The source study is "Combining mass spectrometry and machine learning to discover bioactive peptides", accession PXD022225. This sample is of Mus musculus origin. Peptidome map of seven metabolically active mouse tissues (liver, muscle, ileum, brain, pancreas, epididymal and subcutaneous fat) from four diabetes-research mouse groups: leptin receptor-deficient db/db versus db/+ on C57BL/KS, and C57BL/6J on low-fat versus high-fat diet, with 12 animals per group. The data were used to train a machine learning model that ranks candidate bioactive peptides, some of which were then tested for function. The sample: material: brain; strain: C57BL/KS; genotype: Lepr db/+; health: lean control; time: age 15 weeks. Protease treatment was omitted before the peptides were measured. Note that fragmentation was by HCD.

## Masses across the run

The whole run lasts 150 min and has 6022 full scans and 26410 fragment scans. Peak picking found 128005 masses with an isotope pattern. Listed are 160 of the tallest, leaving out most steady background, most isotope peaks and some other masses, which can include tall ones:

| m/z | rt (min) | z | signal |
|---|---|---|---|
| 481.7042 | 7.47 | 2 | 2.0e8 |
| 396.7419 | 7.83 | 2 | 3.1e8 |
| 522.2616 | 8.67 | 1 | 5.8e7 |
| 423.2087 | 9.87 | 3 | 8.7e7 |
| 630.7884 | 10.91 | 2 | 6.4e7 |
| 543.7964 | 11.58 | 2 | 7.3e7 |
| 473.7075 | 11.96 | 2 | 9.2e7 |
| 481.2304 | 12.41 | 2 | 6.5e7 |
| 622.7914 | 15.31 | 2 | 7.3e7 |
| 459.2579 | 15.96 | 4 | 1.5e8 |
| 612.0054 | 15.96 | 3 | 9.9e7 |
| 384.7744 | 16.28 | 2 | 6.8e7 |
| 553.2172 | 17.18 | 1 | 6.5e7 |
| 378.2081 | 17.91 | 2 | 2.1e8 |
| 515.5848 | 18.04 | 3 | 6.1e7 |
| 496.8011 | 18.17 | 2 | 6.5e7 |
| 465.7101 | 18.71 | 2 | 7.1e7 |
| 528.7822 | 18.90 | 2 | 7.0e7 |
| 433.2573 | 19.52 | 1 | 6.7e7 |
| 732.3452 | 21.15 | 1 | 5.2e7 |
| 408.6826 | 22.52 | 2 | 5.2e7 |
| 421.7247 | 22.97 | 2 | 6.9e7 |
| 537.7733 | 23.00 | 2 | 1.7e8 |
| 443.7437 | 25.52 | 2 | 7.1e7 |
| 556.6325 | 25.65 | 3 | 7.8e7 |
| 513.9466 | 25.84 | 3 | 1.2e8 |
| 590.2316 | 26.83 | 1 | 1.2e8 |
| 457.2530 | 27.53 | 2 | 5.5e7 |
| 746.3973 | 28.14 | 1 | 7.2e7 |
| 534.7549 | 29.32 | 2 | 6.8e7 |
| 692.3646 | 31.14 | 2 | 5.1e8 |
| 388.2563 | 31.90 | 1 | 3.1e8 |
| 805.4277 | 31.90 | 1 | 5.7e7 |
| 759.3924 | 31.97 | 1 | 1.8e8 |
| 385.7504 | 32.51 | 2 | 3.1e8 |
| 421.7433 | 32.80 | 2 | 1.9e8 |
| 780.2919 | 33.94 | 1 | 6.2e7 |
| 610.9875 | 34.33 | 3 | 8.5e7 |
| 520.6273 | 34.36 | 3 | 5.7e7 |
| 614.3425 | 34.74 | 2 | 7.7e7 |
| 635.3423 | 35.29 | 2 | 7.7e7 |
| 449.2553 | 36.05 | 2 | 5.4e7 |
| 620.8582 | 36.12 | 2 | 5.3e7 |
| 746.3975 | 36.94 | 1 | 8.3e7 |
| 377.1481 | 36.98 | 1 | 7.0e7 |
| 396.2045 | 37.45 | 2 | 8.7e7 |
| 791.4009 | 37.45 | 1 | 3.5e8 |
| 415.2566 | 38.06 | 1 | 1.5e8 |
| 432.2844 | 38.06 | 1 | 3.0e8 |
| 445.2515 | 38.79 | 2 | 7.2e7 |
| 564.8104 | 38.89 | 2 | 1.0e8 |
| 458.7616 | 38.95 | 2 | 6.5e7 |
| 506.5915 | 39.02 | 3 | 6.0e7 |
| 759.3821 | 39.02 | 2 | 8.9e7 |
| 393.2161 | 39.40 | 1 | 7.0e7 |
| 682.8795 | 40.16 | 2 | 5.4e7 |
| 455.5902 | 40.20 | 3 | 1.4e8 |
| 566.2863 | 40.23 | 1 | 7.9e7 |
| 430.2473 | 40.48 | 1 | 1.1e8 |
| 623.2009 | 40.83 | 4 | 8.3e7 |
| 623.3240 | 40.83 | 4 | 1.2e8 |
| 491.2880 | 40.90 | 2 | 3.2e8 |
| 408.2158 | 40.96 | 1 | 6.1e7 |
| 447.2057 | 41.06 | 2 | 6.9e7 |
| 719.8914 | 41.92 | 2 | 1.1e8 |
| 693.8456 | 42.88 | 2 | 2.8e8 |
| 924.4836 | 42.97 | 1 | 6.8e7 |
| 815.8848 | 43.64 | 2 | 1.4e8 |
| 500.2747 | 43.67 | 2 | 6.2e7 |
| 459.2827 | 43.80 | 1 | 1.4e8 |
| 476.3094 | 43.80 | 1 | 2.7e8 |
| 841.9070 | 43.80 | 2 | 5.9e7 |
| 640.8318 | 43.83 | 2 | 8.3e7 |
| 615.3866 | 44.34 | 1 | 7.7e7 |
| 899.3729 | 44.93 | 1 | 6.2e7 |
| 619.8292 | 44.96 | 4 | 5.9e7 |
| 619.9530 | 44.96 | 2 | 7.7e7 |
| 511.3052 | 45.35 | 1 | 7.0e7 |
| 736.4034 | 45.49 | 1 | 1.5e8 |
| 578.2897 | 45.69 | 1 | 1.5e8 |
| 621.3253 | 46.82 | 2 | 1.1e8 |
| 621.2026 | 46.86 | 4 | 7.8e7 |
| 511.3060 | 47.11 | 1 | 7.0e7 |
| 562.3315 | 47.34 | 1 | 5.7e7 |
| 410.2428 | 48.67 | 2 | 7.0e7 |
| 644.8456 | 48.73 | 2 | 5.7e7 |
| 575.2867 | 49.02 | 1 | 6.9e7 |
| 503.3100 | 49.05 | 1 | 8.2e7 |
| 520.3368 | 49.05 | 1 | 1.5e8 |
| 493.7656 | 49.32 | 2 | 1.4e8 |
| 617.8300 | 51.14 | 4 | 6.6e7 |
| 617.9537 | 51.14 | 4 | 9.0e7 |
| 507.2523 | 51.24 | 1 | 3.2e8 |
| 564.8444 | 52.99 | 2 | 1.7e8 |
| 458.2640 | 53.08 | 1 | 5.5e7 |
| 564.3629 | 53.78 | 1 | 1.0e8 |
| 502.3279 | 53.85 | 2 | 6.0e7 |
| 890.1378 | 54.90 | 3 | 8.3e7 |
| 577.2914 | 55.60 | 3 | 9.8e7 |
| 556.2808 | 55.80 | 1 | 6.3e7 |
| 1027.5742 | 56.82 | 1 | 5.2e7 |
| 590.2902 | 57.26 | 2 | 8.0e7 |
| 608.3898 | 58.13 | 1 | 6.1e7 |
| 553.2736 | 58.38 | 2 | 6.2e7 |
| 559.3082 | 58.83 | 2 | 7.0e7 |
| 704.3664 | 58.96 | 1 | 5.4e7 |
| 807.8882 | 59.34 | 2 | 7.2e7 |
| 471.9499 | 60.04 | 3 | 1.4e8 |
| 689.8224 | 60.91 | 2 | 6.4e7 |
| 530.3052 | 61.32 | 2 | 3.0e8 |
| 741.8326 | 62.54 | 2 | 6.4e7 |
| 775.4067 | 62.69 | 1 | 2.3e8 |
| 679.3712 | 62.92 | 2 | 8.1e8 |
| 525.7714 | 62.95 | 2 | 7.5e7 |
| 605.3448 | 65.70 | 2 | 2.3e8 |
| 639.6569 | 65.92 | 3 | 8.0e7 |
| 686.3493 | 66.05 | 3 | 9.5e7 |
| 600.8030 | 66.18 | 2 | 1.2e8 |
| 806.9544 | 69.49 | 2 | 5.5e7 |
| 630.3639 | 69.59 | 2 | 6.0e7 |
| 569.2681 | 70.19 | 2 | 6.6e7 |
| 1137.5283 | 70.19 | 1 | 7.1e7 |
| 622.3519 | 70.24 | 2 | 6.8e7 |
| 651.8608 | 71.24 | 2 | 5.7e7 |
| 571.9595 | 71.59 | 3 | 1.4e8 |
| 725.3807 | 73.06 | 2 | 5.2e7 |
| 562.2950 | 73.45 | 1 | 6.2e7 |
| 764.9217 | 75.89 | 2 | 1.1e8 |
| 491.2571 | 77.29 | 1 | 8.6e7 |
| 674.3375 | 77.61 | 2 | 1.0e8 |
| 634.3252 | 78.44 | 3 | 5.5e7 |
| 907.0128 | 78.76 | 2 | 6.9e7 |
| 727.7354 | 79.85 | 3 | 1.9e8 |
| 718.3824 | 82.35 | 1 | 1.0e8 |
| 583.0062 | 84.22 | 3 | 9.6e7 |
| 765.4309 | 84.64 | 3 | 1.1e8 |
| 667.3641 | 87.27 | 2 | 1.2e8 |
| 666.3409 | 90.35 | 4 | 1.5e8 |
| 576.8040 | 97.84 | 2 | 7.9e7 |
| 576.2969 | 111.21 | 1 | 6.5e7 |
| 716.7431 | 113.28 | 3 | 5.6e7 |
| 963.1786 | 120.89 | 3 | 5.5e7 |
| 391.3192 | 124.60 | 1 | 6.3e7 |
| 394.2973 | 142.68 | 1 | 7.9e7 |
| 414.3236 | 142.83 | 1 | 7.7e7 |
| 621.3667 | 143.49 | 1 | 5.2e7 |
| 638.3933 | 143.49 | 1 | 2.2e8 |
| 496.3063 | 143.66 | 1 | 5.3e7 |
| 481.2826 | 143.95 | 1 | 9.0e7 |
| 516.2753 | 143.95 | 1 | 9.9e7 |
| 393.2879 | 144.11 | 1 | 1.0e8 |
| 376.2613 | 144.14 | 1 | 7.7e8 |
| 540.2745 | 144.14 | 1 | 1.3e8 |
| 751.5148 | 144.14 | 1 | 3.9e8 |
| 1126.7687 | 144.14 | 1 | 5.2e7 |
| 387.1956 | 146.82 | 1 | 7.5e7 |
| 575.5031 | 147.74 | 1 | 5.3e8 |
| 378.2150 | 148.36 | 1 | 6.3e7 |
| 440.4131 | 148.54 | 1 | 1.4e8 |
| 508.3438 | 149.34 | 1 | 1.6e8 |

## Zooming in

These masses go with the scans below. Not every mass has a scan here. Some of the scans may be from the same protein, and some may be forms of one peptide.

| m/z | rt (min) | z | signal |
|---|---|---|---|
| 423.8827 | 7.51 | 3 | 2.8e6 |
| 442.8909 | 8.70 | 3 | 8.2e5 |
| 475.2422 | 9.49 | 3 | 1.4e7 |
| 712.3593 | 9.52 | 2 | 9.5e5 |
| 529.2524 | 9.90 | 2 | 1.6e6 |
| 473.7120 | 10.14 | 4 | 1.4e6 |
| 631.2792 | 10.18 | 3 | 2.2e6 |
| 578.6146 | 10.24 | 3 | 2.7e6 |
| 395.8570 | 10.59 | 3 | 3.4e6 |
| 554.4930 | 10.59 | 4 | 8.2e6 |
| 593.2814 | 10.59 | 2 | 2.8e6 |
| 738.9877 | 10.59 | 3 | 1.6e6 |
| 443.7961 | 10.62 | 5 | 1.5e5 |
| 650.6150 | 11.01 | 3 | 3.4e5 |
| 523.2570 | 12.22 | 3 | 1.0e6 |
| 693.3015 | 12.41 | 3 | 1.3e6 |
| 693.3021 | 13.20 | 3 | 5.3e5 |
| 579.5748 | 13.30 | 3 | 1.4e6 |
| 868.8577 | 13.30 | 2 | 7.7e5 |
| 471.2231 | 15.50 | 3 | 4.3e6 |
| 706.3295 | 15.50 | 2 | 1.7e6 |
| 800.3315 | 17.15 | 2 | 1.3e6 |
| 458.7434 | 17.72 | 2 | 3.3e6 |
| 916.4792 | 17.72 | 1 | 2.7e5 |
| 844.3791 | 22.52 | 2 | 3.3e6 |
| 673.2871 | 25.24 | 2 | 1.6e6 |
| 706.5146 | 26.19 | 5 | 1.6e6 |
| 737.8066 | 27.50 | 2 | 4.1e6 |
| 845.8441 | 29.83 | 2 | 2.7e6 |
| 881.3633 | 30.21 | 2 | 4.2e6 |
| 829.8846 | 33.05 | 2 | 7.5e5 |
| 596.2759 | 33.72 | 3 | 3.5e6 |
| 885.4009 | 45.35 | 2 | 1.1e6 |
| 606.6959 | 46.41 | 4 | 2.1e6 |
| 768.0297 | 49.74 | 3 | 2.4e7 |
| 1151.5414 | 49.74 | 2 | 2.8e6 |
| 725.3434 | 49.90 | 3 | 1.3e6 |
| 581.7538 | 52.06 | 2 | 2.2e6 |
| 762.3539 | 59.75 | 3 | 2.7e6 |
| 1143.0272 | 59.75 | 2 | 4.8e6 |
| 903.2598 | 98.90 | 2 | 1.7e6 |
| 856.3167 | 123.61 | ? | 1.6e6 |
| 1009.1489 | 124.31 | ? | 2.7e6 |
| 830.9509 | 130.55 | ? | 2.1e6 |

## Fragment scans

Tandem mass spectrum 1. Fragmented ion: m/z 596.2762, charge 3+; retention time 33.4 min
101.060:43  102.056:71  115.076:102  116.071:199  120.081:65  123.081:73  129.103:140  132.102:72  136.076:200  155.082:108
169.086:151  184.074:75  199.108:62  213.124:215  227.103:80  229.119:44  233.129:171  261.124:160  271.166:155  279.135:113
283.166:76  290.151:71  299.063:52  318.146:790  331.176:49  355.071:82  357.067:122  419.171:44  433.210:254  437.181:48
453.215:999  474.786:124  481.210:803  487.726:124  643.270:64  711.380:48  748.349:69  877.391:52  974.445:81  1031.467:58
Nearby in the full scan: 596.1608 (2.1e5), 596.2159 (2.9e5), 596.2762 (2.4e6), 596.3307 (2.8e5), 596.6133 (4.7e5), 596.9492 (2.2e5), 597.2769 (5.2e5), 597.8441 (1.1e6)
Possible peptides: {"QQEEQLGPEESREEV": "90%"}
From: Secretogranin-1 (Chgb, P16014)
Ions assigned:
  487.726 y8++
  974.445 y8
  102.056 immonium E
  748.349 y6
  643.270 b5
  1031.467 y9
  877.391 y7
  229.119 y2-H2O

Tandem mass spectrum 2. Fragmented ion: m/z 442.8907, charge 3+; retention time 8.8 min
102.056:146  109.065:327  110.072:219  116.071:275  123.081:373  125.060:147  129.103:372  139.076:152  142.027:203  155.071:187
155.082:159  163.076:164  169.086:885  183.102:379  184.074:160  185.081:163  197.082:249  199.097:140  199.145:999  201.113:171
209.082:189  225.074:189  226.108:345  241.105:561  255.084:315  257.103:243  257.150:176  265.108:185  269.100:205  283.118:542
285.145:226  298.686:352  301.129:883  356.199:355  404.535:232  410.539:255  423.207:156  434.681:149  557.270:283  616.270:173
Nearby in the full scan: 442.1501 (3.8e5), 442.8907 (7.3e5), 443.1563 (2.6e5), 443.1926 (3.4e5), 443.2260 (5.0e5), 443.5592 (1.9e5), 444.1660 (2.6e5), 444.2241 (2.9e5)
Possible peptides: {"GRGSEEDRAPRP": "90%"}
From: Secretogranin-1 (Chgb, P16014)
Ions assigned:
  356.199 y6++
  298.686 y5++
  557.270 y10++
  116.071 y1
  616.270 b6
  102.056 immonium E

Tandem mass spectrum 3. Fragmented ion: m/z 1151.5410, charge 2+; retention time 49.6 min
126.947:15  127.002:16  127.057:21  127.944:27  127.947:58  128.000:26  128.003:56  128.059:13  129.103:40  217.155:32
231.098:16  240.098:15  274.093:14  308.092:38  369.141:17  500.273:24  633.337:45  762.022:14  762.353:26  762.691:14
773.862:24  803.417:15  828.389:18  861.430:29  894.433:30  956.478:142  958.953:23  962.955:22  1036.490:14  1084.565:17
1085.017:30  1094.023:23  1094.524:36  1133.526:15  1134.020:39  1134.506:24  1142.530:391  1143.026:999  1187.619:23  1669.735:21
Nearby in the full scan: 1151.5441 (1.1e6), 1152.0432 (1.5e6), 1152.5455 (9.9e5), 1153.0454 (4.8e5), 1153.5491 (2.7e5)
Possible peptides: {"QQEEQLGPEESREEVRFPD": "90%"}
From: Secretogranin-1 (Chgb, P16014)
Ions assigned:
  1143.026 parent-NH3++
  1142.530 parent-H2O++
  633.337 y5
  1085.017 b18++
  894.433 y15++
  773.862 y13++
  958.953 y16++
  962.955 b16++
  1669.735 b14
  369.141 b3-NH3
  231.098 y2
  240.098 b2-NH3
  1036.490 b17++

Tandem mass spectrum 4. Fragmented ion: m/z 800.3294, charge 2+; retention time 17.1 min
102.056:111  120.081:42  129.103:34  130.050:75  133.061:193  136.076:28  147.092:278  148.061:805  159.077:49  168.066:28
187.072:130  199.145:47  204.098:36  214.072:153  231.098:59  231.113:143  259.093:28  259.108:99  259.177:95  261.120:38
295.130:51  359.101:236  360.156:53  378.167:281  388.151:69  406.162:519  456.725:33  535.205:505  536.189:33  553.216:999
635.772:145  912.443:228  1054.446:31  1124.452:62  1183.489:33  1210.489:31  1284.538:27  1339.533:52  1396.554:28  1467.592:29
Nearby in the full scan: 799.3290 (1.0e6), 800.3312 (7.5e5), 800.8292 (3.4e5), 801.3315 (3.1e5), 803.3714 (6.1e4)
Possible peptides: {"GEETEEERSYEGAN": "99%"}
From: Secretogranin-1 (Chgb, P16014)
Ions assigned:
  133.061 y1
  187.072 b2
  102.056 immonium E
  1339.533 b11
  159.077 a2
  261.120 y3
  204.098 y2
  1183.489 y10
  1054.446 y9
  1210.489 b10
  1467.592 b13
  136.076 immonium Y
  1396.554 b12
  1284.538 y11

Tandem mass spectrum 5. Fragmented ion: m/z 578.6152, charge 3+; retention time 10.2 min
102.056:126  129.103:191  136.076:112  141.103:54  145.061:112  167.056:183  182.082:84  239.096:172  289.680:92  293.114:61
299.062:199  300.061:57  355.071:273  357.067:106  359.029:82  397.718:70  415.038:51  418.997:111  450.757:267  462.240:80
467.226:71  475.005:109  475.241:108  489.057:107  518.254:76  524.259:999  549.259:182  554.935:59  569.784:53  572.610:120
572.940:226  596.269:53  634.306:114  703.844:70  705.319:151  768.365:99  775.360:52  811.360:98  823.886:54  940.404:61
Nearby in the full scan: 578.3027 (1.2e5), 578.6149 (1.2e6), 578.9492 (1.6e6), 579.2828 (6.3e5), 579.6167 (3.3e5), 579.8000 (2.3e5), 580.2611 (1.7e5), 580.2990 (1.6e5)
Possible peptides: {"APRPRSEESQEREY": "99%"}
From: Secretogranin-1 (Chgb, P16014)
Ions assigned:
  572.940 parent-NH3+++
  705.319 y11++
  102.056 immonium E
  572.610 parent-H2O+++
  634.306 b11++
  136.076 immonium Y
  768.365 b13-NH3++
  811.360 y6
  289.680 b5++
  182.082 y1
  462.240 b8++
  467.226 y3
  397.718 b7++
  703.844 b12-NH3++
  940.404 y7
  293.114 y2-H2O
  554.935 y13+++
  141.103 a2
  569.784 b10++
  596.269 y4

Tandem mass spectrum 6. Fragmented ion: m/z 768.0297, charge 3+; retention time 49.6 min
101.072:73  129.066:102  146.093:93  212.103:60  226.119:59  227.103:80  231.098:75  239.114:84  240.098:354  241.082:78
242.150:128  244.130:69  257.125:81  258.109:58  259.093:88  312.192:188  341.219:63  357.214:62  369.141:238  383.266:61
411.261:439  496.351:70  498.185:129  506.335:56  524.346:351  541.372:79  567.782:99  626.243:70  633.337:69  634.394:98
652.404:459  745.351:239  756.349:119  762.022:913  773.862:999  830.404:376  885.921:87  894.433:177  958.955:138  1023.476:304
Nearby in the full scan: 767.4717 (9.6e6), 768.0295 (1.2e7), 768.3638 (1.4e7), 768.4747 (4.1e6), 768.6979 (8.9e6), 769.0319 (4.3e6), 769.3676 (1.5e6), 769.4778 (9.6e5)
The same neutral mass as scan 3, at another charge and at about the same time. Recurring here: scan 3's y2, y5, y13++, y15++ and y16++.
Possible peptides: {"QQEEQLGPEESREEVRFPD": "99%"}
From: Secretogranin-1 (Chgb, P16014)
Ions assigned:
  773.862 y13++
  762.022 parent-H2O+++
  830.404 y14++
  240.098 b2-NH3
  1023.476 y17++
  745.351 y12++
  369.141 b3-NH3
  894.433 y15++
  958.955 y16++
  498.185 b4-NH3
  242.150 internal QL
  756.349 b6
  567.782 y9++
  259.093 internal EE
  885.921 y15-NH3++
  239.114 b2-H2O
  257.125 b2
  227.103 internal PE
  241.082 internal EE-H2O
  231.098 y2
  101.072 a1
  626.243 b5-NH3
  633.337 y5
  258.109 internal QE

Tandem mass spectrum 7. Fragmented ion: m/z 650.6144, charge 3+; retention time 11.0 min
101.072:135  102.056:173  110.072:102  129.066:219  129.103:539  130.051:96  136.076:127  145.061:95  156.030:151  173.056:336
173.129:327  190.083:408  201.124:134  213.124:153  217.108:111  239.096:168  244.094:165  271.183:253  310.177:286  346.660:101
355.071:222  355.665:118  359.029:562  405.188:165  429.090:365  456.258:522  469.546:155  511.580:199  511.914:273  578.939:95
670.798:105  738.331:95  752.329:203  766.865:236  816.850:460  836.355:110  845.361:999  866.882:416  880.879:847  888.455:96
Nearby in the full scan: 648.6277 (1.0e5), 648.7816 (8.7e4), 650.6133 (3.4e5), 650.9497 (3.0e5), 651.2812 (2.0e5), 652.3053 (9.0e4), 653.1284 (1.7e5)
Possible peptides: {"RHGEETEEERSYEGANG": "90%"}
From: Secretogranin-1 (Chgb, P16014)
Ions assigned:
  845.361 b14++
  880.879 b15++
  816.850 b13++
  190.083 y2
  173.056 y2-NH3
  752.329 b12++
  102.056 immonium E
  244.094 y3-NH3
  136.076 immonium Y
  355.665 b6++
  836.355 y8-NH3
  670.798 b11++
  110.072 immonium H
  346.660 b6-H2O++

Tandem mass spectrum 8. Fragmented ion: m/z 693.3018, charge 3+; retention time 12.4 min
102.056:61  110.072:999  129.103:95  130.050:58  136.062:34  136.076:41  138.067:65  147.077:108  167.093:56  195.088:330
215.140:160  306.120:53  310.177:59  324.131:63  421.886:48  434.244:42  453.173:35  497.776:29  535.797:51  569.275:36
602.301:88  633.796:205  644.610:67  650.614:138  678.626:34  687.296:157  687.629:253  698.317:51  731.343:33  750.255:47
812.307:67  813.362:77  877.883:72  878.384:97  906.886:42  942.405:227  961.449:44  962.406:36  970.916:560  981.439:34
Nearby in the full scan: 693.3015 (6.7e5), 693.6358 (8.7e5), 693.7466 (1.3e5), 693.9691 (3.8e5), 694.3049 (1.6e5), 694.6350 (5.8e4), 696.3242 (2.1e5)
Possible peptides: {"HGEETEEERSYEGANGRQ": "99%"}
From: Secretogranin-1 (Chgb, P16014)
Ions assigned:
  110.072 immonium H
  970.916 y17++
  195.088 b2
  687.629 parent-NH3+++
  942.405 y16++
  633.796 y11++
  687.296 parent-H2O+++
  147.077 y1
  878.384 y15++ M+1
  602.301 y6
  813.362 y14++
  877.883 y15++
  812.307 b7
  324.131 b3
  102.056 immonium E
  130.050 y1-NH3
  167.093 a2
  306.120 b3-H2O
  698.317 y12++
  136.076 immonium Y
  962.406 y17-NH3++
  569.275 y10++
  453.173 b4
  981.439 y9
  731.343 y7

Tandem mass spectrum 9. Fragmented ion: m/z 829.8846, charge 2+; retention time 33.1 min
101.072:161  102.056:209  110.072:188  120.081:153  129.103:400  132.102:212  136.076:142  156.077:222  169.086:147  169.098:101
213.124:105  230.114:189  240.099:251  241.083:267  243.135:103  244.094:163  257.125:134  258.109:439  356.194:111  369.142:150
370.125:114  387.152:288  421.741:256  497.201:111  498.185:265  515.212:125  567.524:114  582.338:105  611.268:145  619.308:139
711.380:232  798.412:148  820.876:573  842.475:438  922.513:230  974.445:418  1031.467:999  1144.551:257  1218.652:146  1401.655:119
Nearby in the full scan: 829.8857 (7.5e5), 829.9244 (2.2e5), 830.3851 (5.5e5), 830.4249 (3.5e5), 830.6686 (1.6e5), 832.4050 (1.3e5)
Compared with scan 1, the neutral mass is about 128.05 Da lighter. The peaks in common include that scan's y8 and y9. Shifted by that mass: scan 1's b5 to 515.212 (b4 here).
Possible peptides: {"QEEQLGPEESREEV": "90%"}
From: Secretogranin-1 (Chgb, P16014)
Ions assigned:
  1031.467 y9
  820.876 parent-H2O++
  258.109 b2
  974.445 y8
  387.152 b3
  241.083 b2-NH3
  498.185 b4-NH3
  1144.551 y10
  240.099 b2-H2O
  102.056 immonium E
  230.114 a2
  101.072 a1
  369.142 b3-H2O
  611.268 b5-NH3
  619.308 y5
  515.212 b4
  1401.655 y12
  370.125 b3-NH3
  497.201 b4-H2O

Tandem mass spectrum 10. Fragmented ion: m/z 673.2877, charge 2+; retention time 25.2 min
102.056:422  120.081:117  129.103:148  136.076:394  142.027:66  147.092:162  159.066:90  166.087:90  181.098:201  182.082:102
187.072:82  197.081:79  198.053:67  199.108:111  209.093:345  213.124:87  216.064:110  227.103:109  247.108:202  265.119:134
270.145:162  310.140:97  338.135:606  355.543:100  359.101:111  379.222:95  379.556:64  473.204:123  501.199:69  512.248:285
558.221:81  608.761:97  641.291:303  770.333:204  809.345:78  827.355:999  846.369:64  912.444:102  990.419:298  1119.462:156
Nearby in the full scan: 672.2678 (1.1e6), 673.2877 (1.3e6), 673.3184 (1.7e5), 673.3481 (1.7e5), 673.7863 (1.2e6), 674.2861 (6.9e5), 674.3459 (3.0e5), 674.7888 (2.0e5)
Possible peptides: {"EPEYGEESRSY": "99%"}
From: Secretogranin-1 (Chgb, P16014)
Ions assigned:
  827.355 y7
  338.135 b3-H2O
  102.056 a1
  136.076 immonium Y
  209.093 b2-H2O
  641.291 y5
  990.419 y8
  512.248 y4
  770.333 y6
  1119.462 y9
  199.108 a2
  227.103 b2
  182.082 y1
  608.761 y10++
  187.072 internal GE
  558.221 b5-H2O
  809.345 y7-H2O
  501.199 b4-H2O

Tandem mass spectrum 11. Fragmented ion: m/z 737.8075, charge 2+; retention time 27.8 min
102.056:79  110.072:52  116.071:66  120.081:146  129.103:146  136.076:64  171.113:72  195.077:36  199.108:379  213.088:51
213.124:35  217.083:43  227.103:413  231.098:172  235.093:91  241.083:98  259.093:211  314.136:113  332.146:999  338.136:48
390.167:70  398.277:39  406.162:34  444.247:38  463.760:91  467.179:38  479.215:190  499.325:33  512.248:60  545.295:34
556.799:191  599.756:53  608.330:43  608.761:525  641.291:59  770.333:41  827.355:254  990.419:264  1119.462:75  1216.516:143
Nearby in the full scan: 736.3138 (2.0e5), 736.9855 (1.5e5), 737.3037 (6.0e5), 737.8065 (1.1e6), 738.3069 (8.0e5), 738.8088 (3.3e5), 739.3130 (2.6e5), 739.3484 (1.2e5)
Relative to scan 10, the neutral mass is about 129.04 Da heavier. Shared peaks include that scan's y4, y5, y6, y7, y8, y9 and y10++.
Possible peptides: {"EEPEYGEESRSY": "99%"}
From: Secretogranin-1 (Chgb, P16014)
Ions assigned:
  608.761 y10++
  990.419 y8
  827.355 y7
  259.093 b2
  231.098 a2
  1216.516 y10
  241.083 b2-H2O
  102.056 a1
  1119.462 y9
  390.167 internal PEY
  136.076 immonium Y
  512.248 y4
  641.291 y5
  599.756 y10-H2O++
  338.136 b3-H2O
  770.333 y6
  467.179 b4-H2O

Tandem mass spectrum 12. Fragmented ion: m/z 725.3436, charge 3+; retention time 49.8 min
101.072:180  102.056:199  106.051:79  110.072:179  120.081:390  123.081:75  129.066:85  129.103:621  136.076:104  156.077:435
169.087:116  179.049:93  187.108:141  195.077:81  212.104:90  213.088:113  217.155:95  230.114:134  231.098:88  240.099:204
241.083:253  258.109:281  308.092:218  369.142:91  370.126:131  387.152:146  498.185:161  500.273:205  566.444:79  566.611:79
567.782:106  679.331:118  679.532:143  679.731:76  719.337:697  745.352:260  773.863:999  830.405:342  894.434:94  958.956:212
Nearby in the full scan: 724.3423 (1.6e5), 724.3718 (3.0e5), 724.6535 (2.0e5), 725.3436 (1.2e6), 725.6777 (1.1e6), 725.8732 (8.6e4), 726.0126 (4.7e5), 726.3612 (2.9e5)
Against scan 6, the neutral mass is about 128.06 Da lighter. The peaks in common include that scan's y2, y9++, y12++, y13++, y14++, y15++ and y16++.
Possible peptides: {"QEEQLGPEESREEVRFPD": "90%"}
From: Secretogranin-1 (Chgb, P16014)
Ions assigned:
  773.863 y13++
  719.337 parent-H2O+++
  120.081 immonium F
  830.405 y14++
  258.109 b2
  745.352 y12++
  241.083 b2-NH3
  958.956 y16++
  240.099 b2-H2O
  102.056 immonium E
  101.072 a1
  498.185 b4-NH3
  387.152 b3
  230.114 a2
  370.126 b3-NH3
  213.088 y2-H2O
  567.782 y9++
  894.434 y15++
  369.142 b3-H2O
  231.098 y2

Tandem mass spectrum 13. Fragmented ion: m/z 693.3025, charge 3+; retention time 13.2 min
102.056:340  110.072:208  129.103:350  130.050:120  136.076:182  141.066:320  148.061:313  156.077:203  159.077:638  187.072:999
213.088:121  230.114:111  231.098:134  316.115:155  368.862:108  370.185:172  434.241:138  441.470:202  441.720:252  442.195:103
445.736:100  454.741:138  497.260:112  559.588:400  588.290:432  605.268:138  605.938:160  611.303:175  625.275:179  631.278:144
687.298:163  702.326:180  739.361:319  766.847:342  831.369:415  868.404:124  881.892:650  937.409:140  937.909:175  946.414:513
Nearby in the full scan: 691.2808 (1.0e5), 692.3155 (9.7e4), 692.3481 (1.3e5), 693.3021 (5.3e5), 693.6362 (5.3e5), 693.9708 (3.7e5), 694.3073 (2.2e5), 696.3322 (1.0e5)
Relative to scan 4, this peptide measures about 478.24 Da heavier. Shared peaks include that scan's b2. Shifted by that mass: that scan's y1 to 611.303 (y5 here), y3 to 739.361 (y7 here).
Possible peptides: {"GEETEEERSYEGANGRQH": "99%"}
From: Secretogranin-1 (Chgb, P16014)
Ions assigned:
  187.072 b2
  881.892 y15++
  159.077 a2
  946.414 y16++
  831.369 y14++
  766.847 y13++
  102.056 immonium E
  739.361 y7
  110.072 immonium H
  156.077 y1
  136.076 immonium Y
  702.326 y12++
  611.303 y5
  937.909 y16-NH3++
  370.185 y7++
  687.298 parent-H2O+++
  316.115 b3
  631.278 y16+++
  937.409 y16-H2O++
  231.098 internal ET
  868.404 y8
  213.088 internal ET-H2O
  497.260 y4

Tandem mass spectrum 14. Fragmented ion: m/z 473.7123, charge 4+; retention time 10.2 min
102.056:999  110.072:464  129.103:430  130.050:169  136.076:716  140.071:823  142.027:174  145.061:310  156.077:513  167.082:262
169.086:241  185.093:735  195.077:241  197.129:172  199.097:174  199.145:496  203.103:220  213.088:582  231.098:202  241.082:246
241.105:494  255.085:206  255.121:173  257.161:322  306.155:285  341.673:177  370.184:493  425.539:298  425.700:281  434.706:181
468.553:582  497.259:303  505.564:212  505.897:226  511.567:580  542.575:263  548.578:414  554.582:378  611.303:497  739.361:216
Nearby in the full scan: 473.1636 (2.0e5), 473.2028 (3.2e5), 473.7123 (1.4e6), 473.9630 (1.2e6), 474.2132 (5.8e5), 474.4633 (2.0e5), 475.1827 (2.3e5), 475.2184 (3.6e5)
Against scan 13, the neutral mass is about 186.07 Da lighter. The peaks in common include scan 13's y1, y4, y5, y7 and y7++.
Possible peptides: {"ETEEERSYEGANGRQH": "99%"}
From: Secretogranin-1 (Chgb, P16014)
Ions assigned:
  102.056 a1
  136.076 immonium Y
  213.088 b2-H2O
  468.553 y12+++
  511.567 y13+++
  156.077 y1
  611.303 y5
  370.184 y7++
  110.072 immonium H
  554.582 y14+++
  497.259 y4
  425.539 y11+++
  306.155 y5++
  425.700 y8-H2O++
  203.103 a2
  739.361 y7
  231.098 b2
  434.706 y8++
  341.673 y6++

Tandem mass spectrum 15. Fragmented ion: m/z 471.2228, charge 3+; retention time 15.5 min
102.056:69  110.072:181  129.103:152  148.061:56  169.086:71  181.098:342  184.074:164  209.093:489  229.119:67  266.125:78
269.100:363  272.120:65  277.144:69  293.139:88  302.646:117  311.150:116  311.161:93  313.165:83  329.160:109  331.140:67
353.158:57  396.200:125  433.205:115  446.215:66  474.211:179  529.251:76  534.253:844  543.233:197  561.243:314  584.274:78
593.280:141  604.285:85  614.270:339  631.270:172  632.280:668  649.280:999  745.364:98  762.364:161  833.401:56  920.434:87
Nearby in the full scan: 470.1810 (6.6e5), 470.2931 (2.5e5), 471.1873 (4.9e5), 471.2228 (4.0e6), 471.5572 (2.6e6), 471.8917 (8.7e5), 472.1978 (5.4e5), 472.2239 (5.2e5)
Possible peptides: {"EPGAHSALDTREE": "99%"}
From: Secretogranin-1 (Chgb, P16014)
Ions assigned:
  649.280 y5
  534.253 y4
  632.280 b7-H2O
  209.093 b2-H2O
  561.243 b6-H2O
  110.072 immonium H
  474.211 b5-H2O
  631.270 y5-H2O
  762.364 y6
  593.280 y11++
  433.205 y3
  745.364 b8-H2O
  920.434 y8
  584.274 y11-H2O++
  266.125 internal GAH
  529.251 y9++
  102.056 a1
  229.119 internal LD
  353.158 internal GAHS
  833.401 y7
  148.061 y1

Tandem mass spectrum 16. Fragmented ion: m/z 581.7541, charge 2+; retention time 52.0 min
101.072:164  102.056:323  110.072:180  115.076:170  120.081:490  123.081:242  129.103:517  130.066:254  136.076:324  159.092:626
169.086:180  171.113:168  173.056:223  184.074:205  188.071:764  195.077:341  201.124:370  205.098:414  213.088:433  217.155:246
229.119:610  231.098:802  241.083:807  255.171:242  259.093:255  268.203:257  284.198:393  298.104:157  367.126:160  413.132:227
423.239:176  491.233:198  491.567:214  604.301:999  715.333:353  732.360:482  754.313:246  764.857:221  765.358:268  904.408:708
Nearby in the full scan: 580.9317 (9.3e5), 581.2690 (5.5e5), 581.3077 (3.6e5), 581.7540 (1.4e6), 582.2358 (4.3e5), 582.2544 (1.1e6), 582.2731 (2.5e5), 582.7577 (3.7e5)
Possible peptides: {"EEGDQGRWW": "99%"}
From: Secretogranin-1 (Chgb, P16014)
Ions assigned:
  604.301 y4
  241.083 b2-H2O
  231.098 a2
  904.408 y7
  159.092 immonium W
  732.360 y5
  205.098 y1
  715.333 y5-NH3
  102.056 a1
  259.093 b2
  754.313 b7-H2O
  413.132 b4-H2O
  173.056 internal GD
  101.072 immonium Q
  298.104 b3-H2O

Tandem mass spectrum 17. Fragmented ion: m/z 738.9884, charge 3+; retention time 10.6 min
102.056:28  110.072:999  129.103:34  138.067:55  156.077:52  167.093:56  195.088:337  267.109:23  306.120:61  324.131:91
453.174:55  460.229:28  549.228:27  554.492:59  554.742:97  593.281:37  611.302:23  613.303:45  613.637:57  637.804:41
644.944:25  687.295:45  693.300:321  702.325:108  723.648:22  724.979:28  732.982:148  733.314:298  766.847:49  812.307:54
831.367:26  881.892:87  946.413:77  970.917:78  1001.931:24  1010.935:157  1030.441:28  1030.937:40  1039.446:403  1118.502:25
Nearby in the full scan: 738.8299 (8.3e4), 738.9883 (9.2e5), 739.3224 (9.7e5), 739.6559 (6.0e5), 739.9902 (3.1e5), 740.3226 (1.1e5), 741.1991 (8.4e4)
Against scan 13, the neutral mass is about 137.06 Da heavier. Shared peaks include that scan's y1, y5, y12++, y13++, y14++, y15++ and y16++. Moved by the same mass: that scan's b2 to 324.131 (b3 here), b3 to 453.174 (b4 here).
Possible peptides: {"HGEETEEERSYEGANGRQH": "99%"}
From: Secretogranin-1 (Chgb, P16014)
Ions assigned:
  110.072 immonium H
  1039.446 y18++
  195.088 b2
  693.300 y18+++
  733.314 parent-NH3+++
  1010.935 y17++
  732.982 parent-H2O+++
  702.325 y12++
  324.131 b3
  881.892 y15++
  946.413 y16++
  306.120 b3-H2O
  167.093 a2
  453.174 b4
  138.067 y1-H2O
  812.307 b7
  156.077 y1
  766.847 y13++
  637.804 y11++
  1030.937 y18-NH3++
  102.056 immonium E
  1030.441 b18++
  549.228 b9++
  831.367 y14++
  1118.502 y10
  1001.931 y17-H2O++
  611.302 y5
  267.109 y2-NH3

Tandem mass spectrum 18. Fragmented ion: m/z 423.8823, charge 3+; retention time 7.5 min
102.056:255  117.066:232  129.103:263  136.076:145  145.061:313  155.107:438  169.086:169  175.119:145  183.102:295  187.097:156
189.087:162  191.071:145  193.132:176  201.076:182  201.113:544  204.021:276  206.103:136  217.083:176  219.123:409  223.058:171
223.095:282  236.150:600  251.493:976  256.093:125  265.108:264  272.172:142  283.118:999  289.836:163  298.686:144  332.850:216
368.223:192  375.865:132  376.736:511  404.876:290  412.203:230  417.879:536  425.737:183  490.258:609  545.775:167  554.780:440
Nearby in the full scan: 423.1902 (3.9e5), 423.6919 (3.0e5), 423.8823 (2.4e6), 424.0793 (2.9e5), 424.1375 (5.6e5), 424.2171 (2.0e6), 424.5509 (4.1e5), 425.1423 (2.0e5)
Possible peptides: {"GSEEDRAPRPR": "85%"}
From: Secretogranin-1 (Chgb, P16014)
Ions assigned:
  490.258 y8-NH3++
  417.879 parent-H2O+++
  376.736 y6++
  554.780 y9-NH3++
  145.061 b2
  404.876 y10+++
  102.056 immonium E
  117.066 a2
  332.850 y8+++
  368.223 y6-NH3++
  425.737 y7-NH3++
  175.119 y1
  298.686 y5++
  272.172 y2
  375.865 y9+++
  256.093 b3-H2O

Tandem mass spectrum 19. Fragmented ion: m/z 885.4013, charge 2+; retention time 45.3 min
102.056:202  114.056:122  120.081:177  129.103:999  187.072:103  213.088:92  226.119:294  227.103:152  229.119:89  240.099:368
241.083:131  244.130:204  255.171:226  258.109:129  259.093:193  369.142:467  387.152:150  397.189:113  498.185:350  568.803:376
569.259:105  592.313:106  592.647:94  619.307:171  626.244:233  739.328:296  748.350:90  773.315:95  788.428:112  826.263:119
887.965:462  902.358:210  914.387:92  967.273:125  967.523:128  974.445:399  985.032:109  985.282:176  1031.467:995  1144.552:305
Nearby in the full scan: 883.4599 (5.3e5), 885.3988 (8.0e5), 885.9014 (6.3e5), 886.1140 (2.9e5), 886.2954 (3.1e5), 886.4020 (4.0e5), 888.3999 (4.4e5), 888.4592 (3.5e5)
Relative to scan 1, the neutral mass is about 17.02 Da lighter. The peaks in common include that scan's y6, y8 and y9. Shifted by that mass: that scan's b5 to 626.244.
Possible peptides: {"[Gln->pyro-Glu]-QQEEQLGPEESREEV": "99%"}
From: Secretogranin-1 (Chgb, P16014)
Ions assigned:
  1031.467 y9
  369.142 b3
  974.445 y8
  240.099 b2
  498.185 b4
  1144.552 y10
  739.328 b6
  626.244 b5
  102.056 immonium E
  259.093 internal EE
  619.307 y5
  227.103 internal PE
  387.152 internal QEE
  241.083 internal EE-H2O
  258.109 internal QE
  748.350 y6
  229.119 y2-H2O

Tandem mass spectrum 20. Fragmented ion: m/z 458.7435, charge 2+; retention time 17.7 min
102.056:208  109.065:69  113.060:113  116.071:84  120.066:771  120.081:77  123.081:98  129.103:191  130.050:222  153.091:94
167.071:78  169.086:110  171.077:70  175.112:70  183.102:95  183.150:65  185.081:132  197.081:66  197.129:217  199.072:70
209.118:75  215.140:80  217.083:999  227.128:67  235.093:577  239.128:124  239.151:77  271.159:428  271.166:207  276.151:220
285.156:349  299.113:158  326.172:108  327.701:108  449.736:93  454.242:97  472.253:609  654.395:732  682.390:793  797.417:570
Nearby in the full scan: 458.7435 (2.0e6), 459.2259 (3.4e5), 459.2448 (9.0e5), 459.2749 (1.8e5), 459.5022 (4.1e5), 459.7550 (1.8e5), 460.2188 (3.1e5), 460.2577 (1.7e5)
Possible peptides: {"VRESPIDT": "99%"}
From: Secretogranin-1 (Chgb, P16014)
Ions assigned:
  217.083 y2-H2O
  682.390 b6
  120.066 y1
  654.395 a6
  472.253 b4
  235.093 y2
  797.417 b7
  285.156 b5++
  276.151 b5-H2O++
  102.056 y1-H2O
  326.172 internal PID
  454.242 b4-H2O
  449.736 parent-H2O++
  239.151 b2-NH3

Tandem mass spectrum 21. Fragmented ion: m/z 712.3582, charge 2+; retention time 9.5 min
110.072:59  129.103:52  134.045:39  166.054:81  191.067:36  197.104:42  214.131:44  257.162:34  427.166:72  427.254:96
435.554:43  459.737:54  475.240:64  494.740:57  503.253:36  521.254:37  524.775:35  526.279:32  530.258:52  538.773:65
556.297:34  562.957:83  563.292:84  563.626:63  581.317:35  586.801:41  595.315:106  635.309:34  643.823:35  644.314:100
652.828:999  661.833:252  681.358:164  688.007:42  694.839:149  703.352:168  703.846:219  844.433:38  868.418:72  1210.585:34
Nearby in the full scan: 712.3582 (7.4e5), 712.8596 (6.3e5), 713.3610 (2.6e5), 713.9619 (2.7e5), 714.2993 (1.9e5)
Possible peptides: {"GRGREPGAHSALDT": "99%"}
From: Secretogranin-1 (Chgb, P16014)
Ions assigned:
  652.828 b13++
  703.846 parent-NH3++
  703.352 parent-H2O++
  595.315 b12++
  644.314 b13-NH3++
  427.254 b4
  868.418 y9
  538.773 b11++
  110.072 immonium H
  494.740 b10-NH3++
  459.737 b9++
  530.258 b11-NH3++
  214.131 b2
  197.104 b2-NH3
  586.801 b12-NH3++
  503.253 b10++
  643.823 b13-H2O++
  556.297 b5
  1210.585 y12

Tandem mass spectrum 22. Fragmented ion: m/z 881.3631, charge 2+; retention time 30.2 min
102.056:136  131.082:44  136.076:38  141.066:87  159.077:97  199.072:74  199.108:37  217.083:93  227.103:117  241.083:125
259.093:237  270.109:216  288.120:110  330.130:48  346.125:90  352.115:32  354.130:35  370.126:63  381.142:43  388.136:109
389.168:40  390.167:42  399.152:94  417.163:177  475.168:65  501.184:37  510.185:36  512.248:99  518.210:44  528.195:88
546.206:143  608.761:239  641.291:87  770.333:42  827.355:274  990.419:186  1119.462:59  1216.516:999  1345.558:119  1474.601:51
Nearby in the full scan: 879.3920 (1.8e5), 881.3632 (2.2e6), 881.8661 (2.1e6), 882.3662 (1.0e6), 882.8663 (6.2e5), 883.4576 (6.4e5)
Compared with scan 11, this peptide measures about 287.11 Da heavier. Recurring here: scan 11's y4, y5, y6, y7, y8, y9, y10 and y10++. Moved by the same mass: scan 11's b2 to 546.206 (b5 here).
Possible peptides: {"ASEEEPEYGEESRSY": "99%"}
From: Secretogranin-1 (Chgb, P16014)
Ions assigned:
  1216.516 y10
  827.355 y7
  608.761 y10++
  259.093 internal EE
  270.109 b3-H2O
  990.419 y8
  417.163 b4
  546.206 b5
  102.056 immonium E
  241.083 internal EE-H2O
  1345.558 y11
  227.103 internal EP
  288.120 b3
  388.136 internal EEE
  512.248 y4
  159.077 b2
  399.152 b4-H2O
  217.083 internal SE
  346.125 internal SEE
  528.195 b5-H2O
  641.291 y5
  141.066 b2-H2O
  199.072 internal SE-H2O
  475.168 internal SEEE
  370.126 internal EEE-H2O
  1119.462 y9
  1474.601 y12
  131.082 a2
  518.210 a5
  770.333 y6
  390.167 internal PEY
  389.168 a4
  136.076 immonium Y
  199.108 internal EP-CO

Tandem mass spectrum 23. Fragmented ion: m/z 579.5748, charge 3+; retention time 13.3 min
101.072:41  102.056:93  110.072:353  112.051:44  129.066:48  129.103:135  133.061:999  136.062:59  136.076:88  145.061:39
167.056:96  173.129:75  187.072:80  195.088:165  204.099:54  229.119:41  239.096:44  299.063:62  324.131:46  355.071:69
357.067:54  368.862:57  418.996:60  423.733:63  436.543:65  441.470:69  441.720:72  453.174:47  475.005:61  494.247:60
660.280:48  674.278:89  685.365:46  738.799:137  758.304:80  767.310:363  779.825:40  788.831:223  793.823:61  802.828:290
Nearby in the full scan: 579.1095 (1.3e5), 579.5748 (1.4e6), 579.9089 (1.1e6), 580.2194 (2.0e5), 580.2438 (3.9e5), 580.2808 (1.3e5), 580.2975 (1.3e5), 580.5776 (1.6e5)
Compared with scan 4, this peptide measures about 137.06 Da heavier. Shared peaks include that scan's y1 and y2. Shifted by that mass: scan 4's b2 to 324.131 (b3 here).
Possible peptides: {"HGEETEEERSYEGAN": "99%"}
From: Secretogranin-1 (Chgb, P16014)
Ions assigned:
  133.061 y1
  767.310 b13++
  110.072 immonium H
  802.828 b14++
  195.088 b2
  738.799 b12++
  102.056 immonium E
  674.278 b11++
  136.076 immonium Y
  187.072 y2-NH3
  758.304 b13-H2O++
  793.823 b14-H2O++
  204.099 y2
  129.066 internal GA
  453.174 b4
  324.131 b3
  101.072 internal GA-CO

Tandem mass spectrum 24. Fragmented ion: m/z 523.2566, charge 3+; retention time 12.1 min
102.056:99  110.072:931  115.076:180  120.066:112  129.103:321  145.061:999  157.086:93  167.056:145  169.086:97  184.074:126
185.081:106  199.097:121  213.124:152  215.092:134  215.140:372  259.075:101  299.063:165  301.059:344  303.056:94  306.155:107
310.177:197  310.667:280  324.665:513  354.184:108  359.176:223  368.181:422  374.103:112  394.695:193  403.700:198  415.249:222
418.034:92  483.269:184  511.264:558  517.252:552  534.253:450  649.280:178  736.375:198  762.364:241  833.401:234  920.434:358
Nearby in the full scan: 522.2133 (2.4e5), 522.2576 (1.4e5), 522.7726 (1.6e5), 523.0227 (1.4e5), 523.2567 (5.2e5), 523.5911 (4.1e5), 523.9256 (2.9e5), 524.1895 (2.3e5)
Compared with scan 15, the neutral mass is about 156.10 Da heavier. The peaks in common include scan 15's y4, y5, y6, y7 and y8.
Possible peptides: {"REPGAHSALDTREE": "90%"}
From: Secretogranin-1 (Chgb, P16014)
Ions assigned:
  110.072 immonium H
  511.264 b5
  517.252 parent-H2O+++
  324.665 b6++
  534.253 y4
  368.181 b7++
  920.434 y8
  762.364 y6
  833.401 y7
  359.176 b7-H2O++
  403.700 b8++
  394.695 b8-H2O++
  483.269 a5
  649.280 y5
  102.056 immonium E

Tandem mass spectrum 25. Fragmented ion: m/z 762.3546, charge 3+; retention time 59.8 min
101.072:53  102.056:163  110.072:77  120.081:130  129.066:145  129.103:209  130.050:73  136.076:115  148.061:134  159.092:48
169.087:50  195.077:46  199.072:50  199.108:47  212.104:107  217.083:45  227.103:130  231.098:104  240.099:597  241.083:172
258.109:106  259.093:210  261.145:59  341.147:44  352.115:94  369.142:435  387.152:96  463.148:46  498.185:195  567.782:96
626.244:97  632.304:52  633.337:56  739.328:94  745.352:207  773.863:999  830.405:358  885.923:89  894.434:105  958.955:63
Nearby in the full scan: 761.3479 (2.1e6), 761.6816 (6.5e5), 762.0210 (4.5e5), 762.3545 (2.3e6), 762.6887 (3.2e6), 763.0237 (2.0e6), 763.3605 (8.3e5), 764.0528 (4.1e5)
Against scan 6, this peptide measures about 17.03 Da lighter. Recurring here: scan 6's y2, y5, y9++, y12++, y13++, y14++, y15++ and y16++. Shifted by that mass: that scan's b2 to 240.099, b6 to 739.328.
Possible peptides: {"[Gln->pyro-Glu]-QQEEQLGPEESREEVRFPD": "99%"}
From: Secretogranin-1 (Chgb, P16014)
Ions assigned:
  773.863 y13++
  240.099 b2
  369.142 b3
  830.405 y14++
  259.093 internal EE
  745.352 y12++
  498.185 b4
  241.083 internal EE-H2O
  102.056 immonium E
  120.081 immonium F
  227.103 internal PE
  212.104 a2
  258.109 internal QE
  894.434 y15++
  231.098 y2
  626.244 b5
  387.152 internal QEE
  567.782 y9++
  352.115 b3-NH3
  739.328 b6
  885.923 y15-NH3++
  958.955 y16++
  633.337 y5
  101.072 immonium Q
  632.304 y10++
  199.072 internal ES-H2O
  199.108 internal PE-CO
  217.083 internal ES
  341.147 a3

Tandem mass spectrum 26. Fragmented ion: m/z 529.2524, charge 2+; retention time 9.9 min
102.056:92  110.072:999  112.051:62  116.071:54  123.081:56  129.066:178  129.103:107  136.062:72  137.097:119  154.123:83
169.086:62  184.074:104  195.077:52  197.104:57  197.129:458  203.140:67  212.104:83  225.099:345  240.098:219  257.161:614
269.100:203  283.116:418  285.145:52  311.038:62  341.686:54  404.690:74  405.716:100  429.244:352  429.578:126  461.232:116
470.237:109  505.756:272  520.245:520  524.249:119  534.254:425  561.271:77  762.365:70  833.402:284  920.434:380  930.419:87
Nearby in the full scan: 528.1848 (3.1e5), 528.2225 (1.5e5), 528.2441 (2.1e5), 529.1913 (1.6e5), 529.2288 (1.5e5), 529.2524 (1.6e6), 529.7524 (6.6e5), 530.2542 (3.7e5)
Against scan 15, this peptide measures about 354.16 Da lighter. Recurring here: scan 15's y4, y6, y7 and y8.
Possible peptides: {"HSALDTREE": "99%"}
From: Secretogranin-1 (Chgb, P16014)
Ions assigned:
  110.072 immonium H
  520.245 parent-H2O++
  534.254 y4
  920.434 y8
  225.099 b2
  833.402 y7
  524.249 b5
  102.056 immonium E
  762.365 y6
  197.104 a2

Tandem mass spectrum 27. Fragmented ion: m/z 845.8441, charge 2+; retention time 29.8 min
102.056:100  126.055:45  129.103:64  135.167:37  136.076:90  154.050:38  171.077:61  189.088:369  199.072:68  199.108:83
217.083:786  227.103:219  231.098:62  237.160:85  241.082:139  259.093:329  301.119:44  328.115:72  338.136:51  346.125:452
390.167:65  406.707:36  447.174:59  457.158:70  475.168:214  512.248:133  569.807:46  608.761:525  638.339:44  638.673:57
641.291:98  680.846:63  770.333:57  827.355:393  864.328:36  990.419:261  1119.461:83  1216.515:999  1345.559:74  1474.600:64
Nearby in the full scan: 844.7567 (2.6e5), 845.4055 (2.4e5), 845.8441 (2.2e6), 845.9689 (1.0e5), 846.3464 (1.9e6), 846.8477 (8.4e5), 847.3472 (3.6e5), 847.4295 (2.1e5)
Compared with scan 22, the neutral mass is about 71.04 Da lighter. The peaks in common include that scan's y6, y7, y8, y9, y10, y10++, y11 and y12. Shifted by that mass: that scan's b3 to 217.083 (b2 here), b4 to 346.125 (b3 here), b5 to 475.168 (b4 here).
Possible peptides: {"SEEEPEYGEESRSY": "99%"}
From: Secretogranin-1 (Chgb, P16014)
Ions assigned:
  1216.515 y10
  217.083 b2
  608.761 y10++
  346.125 b3
  827.355 y7
  189.088 a2
  259.093 internal EE
  990.419 y8
  227.103 internal EP
  475.168 b4
  241.082 internal EE-H2O
  512.248 y4
  102.056 immonium E
  641.291 y5
  136.076 immonium Y
  199.108 internal EP-CO
  1119.461 y9
  1345.559 y11
  328.115 b3-H2O
  457.158 b4-H2O
  199.072 b2-H2O
  390.167 internal PEY
  1474.600 y12
  231.098 internal EE-CO
  447.174 a4
  770.333 y6
  864.328 b7

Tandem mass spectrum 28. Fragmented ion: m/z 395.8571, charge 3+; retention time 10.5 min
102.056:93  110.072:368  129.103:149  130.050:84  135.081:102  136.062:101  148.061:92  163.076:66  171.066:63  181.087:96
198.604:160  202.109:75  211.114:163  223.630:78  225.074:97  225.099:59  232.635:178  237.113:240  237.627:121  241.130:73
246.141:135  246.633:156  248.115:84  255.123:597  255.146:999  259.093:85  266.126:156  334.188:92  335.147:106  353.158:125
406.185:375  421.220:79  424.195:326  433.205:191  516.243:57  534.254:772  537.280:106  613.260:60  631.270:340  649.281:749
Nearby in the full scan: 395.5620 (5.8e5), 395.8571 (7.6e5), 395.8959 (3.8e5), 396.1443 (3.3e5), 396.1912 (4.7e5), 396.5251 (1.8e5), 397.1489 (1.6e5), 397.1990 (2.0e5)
Relative to scan 15, the neutral mass is about 226.10 Da lighter. Recurring here: scan 15's y1, y3, y4 and y5.
Possible peptides: {"GAHSALDTREE": "99%"}
From: Secretogranin-1 (Chgb, P16014)
Ions assigned:
  534.254 y4
  649.281 y5
  406.185 b5-H2O
  110.072 immonium H
  631.270 y5-H2O
  424.195 b5
  433.205 y3
  266.126 b3
  353.158 b4
  335.147 b4-H2O
  537.280 b6
  102.056 immonium E
  148.061 y1
  259.093 y2-H2O
  130.050 y1-H2O
  248.115 b3-H2O
  225.099 internal HS
  516.243 y4-H2O

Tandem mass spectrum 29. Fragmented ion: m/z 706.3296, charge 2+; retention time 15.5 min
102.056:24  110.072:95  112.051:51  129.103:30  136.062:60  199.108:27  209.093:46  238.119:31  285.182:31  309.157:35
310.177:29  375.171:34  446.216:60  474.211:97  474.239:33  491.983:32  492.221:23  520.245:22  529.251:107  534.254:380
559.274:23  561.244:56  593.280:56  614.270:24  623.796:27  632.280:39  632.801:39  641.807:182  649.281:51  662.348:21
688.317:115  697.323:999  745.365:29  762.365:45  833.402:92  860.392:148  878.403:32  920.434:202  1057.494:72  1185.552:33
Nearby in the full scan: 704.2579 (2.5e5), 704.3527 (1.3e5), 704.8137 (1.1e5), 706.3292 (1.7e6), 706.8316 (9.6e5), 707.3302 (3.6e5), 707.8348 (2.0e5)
Same neutral mass as scan 15, in a different charge state and at about the same time. Shared peaks include scan 15's y4, y5, y6, y7, y8, y9++ and y11++.
Possible peptides: {"EPGAHSALDTREE": "99%"}
From: Secretogranin-1 (Chgb, P16014)
Ions assigned:
  697.323 parent-H2O++
  534.254 y4
  920.434 y8
  641.807 y12++
  860.392 b9-H2O
  529.251 y9++
  474.211 b5-H2O
  110.072 immonium H
  833.402 y7
  1057.494 y9
  593.280 y11++
  561.244 b6-H2O
  649.281 y5
  209.093 b2-H2O
  762.365 y6
  632.280 b7-H2O
  632.801 b12++
  1185.552 y11
  878.403 b9
  745.365 b8-H2O
  199.108 a2
  623.796 b12-H2O++
  102.056 a1
  559.274 b11-H2O++
  492.221 b5
  520.245 y9-H2O++

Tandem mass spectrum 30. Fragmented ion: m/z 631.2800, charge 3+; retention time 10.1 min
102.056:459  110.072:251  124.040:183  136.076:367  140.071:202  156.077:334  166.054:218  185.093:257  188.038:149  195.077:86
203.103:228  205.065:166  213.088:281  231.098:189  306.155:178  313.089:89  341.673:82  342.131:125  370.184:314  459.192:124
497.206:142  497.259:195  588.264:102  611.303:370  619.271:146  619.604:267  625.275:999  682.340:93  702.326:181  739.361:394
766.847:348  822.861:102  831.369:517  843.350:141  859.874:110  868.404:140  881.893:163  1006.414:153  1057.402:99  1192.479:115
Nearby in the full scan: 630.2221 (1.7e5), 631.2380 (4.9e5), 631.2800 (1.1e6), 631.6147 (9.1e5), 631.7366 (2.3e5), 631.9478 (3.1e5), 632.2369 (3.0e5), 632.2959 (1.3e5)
The same neutral mass as scan 14, in a different charge state and at about the same time. Shared peaks include scan 14's b2, y1, y4, y5, y5++, y6++, y7 and y7++.
Possible peptides: {"ETEEERSYEGANGRQH": "99%"}
From: Secretogranin-1 (Chgb, P16014)
Ions assigned:
  625.275 parent-H2O+++
  831.369 y14++
  102.056 a1
  739.361 y7
  611.303 y5
  136.076 immonium Y
  766.847 y13++
  156.077 y1
  370.184 y7++
  213.088 b2-H2O
  110.072 immonium H
  203.103 a2
  497.259 y4
  231.098 b2
  702.326 y12++
  306.155 y5++
  881.893 y15++
  1006.414 b8-H2O
  843.350 b7-H2O
  868.404 y8
  342.131 b3-H2O
  1192.479 b10-H2O
  859.874 b15-H2O++
  822.861 y14-NH3++
  588.264 y15+++
  682.340 y6
  341.673 y6++

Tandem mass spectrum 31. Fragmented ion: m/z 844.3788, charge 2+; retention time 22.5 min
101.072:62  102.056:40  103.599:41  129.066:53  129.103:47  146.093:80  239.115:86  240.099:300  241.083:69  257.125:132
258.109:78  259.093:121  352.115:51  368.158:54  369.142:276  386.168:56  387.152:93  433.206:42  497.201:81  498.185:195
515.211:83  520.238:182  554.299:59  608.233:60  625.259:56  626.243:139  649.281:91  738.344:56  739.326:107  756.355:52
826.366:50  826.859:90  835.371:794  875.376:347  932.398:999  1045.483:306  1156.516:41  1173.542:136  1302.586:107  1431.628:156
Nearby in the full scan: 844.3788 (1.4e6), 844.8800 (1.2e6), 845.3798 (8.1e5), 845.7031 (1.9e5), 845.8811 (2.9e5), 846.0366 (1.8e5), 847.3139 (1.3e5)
Relative to scan 1, this peptide measures about 99.06 Da lighter. Shifted by that mass: scan 1's y6 to 649.281 (y5 here), y8 to 875.376 (y7 here), y9 to 932.398 (y8 here).
Possible peptides: {"QQEEQLGPEESREE": "99%"}
From: Secretogranin-1 (Chgb, P16014)
Ions assigned:
  932.398 y8
  835.371 parent-H2O++
  875.376 y7
  1045.483 y9
  240.099 b2-NH3
  369.142 b3-NH3
  498.185 b4-NH3
  520.238 y4
  1431.628 y12
  626.243 b5-NH3
  1173.542 y10
  257.125 b2
  259.093 y2-H2O
  739.326 b6-NH3
  1302.586 y11
  387.152 internal QEE
  649.281 y5
  239.115 b2-H2O
  515.211 b4
  497.201 b4-H2O
  258.109 internal QE
  101.072 a1
  386.168 b3
  738.344 b6-H2O
  625.259 b5-H2O
  368.158 b3-H2O
  756.355 b6
  433.206 y3
  1156.516 y10-NH3
  102.056 immonium E

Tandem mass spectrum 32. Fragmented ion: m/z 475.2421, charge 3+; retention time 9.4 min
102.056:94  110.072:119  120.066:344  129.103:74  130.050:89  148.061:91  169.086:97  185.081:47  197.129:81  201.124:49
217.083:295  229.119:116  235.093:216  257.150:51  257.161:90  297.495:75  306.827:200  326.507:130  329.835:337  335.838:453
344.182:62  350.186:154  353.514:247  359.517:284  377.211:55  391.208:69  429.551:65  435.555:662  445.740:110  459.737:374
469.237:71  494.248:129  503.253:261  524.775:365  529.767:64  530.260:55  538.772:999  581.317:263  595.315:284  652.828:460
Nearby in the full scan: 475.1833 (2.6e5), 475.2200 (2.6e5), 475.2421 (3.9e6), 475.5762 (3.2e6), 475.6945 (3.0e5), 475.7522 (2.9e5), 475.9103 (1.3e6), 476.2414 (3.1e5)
The same neutral mass as scan 21, in a different charge state and at about the same time. Shared peaks include that scan's b9++, b10++, b11++, b12++ and b13++.
Possible peptides: {"GRGREPGAHSALDT": "90%"}
From: Secretogranin-1 (Chgb, P16014)
Ions assigned:
  538.772 b11++
  652.828 b13++
  459.737 b9++
  120.066 y1
  217.083 y2-H2O
  595.315 b12++
  503.253 b10++
  235.093 y2
  494.248 b10-H2O++
  110.072 immonium H
  229.119 internal LD
  102.056 y1-H2O
  469.237 parent-H2O+++
  391.208 b8++
  529.767 b11-H2O++
  530.260 b11-NH3++
  201.124 internal LD-CO

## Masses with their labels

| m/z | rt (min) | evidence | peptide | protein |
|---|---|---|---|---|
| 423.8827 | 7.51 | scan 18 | GSEEDRAPRPR | Chgb |
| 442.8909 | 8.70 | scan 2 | GRGSEEDRAPRP | Chgb |
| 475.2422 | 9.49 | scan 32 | GRGREPGAHSALDT | Chgb |
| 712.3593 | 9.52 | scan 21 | GRGREPGAHSALDT | Chgb |
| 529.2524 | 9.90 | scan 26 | HSALDTREE | Chgb |
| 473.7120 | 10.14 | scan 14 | ETEEERSYEGANGRQH | Chgb |
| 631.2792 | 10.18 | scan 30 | ETEEERSYEGANGRQH | Chgb |
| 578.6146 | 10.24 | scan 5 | APRPRSEESQEREY | Chgb |
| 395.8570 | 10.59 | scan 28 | GAHSALDTREE | Chgb |
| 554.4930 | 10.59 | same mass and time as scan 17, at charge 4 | HGEETEEERSYEGANGRQH | Chgb |
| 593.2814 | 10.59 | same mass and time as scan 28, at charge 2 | GAHSALDTREE | Chgb |
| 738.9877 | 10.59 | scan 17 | HGEETEEERSYEGANGRQH | Chgb |
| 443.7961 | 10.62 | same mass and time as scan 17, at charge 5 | HGEETEEERSYEGANGRQH | Chgb |
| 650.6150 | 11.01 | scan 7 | RHGEETEEERSYEGANG | Chgb |
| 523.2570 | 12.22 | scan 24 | REPGAHSALDTREE | Chgb |
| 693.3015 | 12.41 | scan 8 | HGEETEEERSYEGANGRQ | Chgb |
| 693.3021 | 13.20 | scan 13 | GEETEEERSYEGANGRQH | Chgb |
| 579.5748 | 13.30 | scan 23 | HGEETEEERSYEGAN | Chgb |
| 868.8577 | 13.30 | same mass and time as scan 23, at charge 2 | HGEETEEERSYEGAN | Chgb |
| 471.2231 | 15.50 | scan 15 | EPGAHSALDTREE | Chgb |
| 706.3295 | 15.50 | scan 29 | EPGAHSALDTREE | Chgb |
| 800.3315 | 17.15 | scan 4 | GEETEEERSYEGAN | Chgb |
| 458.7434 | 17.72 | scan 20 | VRESPIDT | Chgb |
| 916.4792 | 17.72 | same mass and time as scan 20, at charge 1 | VRESPIDT | Chgb |
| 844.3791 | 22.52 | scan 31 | QQEEQLGPEESREE | Chgb |
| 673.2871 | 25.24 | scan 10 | EPEYGEESRSY | Chgb |
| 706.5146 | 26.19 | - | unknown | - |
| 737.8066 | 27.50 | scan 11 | EEPEYGEESRSY | Chgb |
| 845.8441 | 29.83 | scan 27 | SEEEPEYGEESRSY | Chgb |
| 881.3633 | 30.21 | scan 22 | ASEEEPEYGEESRSY | Chgb |
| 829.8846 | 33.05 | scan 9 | QEEQLGPEESREEV | Chgb |
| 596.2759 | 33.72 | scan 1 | QQEEQLGPEESREEV | Chgb |
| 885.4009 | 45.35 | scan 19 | [Gln->pyro-Glu]-QQEEQLGPEESREEV | Chgb |
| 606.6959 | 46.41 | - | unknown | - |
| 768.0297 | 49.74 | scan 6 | QQEEQLGPEESREEVRFPD | Chgb |
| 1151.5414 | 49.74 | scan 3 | QQEEQLGPEESREEVRFPD | Chgb |
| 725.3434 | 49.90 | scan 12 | QEEQLGPEESREEVRFPD | Chgb |
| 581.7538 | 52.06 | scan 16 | EEGDQGRWW | Chgb |
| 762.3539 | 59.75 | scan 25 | [Gln->pyro-Glu]-QQEEQLGPEESREEVRFPD | Chgb |
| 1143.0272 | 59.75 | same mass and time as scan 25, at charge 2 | [Gln->pyro-Glu]-QQEEQLGPEESREEVRFPD | Chgb |
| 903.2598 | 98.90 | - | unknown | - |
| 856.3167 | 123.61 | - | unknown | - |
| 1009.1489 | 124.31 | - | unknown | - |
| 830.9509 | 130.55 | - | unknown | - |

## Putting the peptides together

- Scans 1, 2, 3, 4, 5, 6, 7, 8, 9, 10, 11, 12, 13, 14, 15, 16, 17, 18, 19, 20, 21, 22, 23, 24, 25, 26, 27, 28, 29, 30, 31 and 32: 26 peptides of Secretogranin-1 (Chgb, P16014). These scans cover residues 341-355, 362-383, 398-417, 419-435, 446-453 and 474-501 of its 677 residues.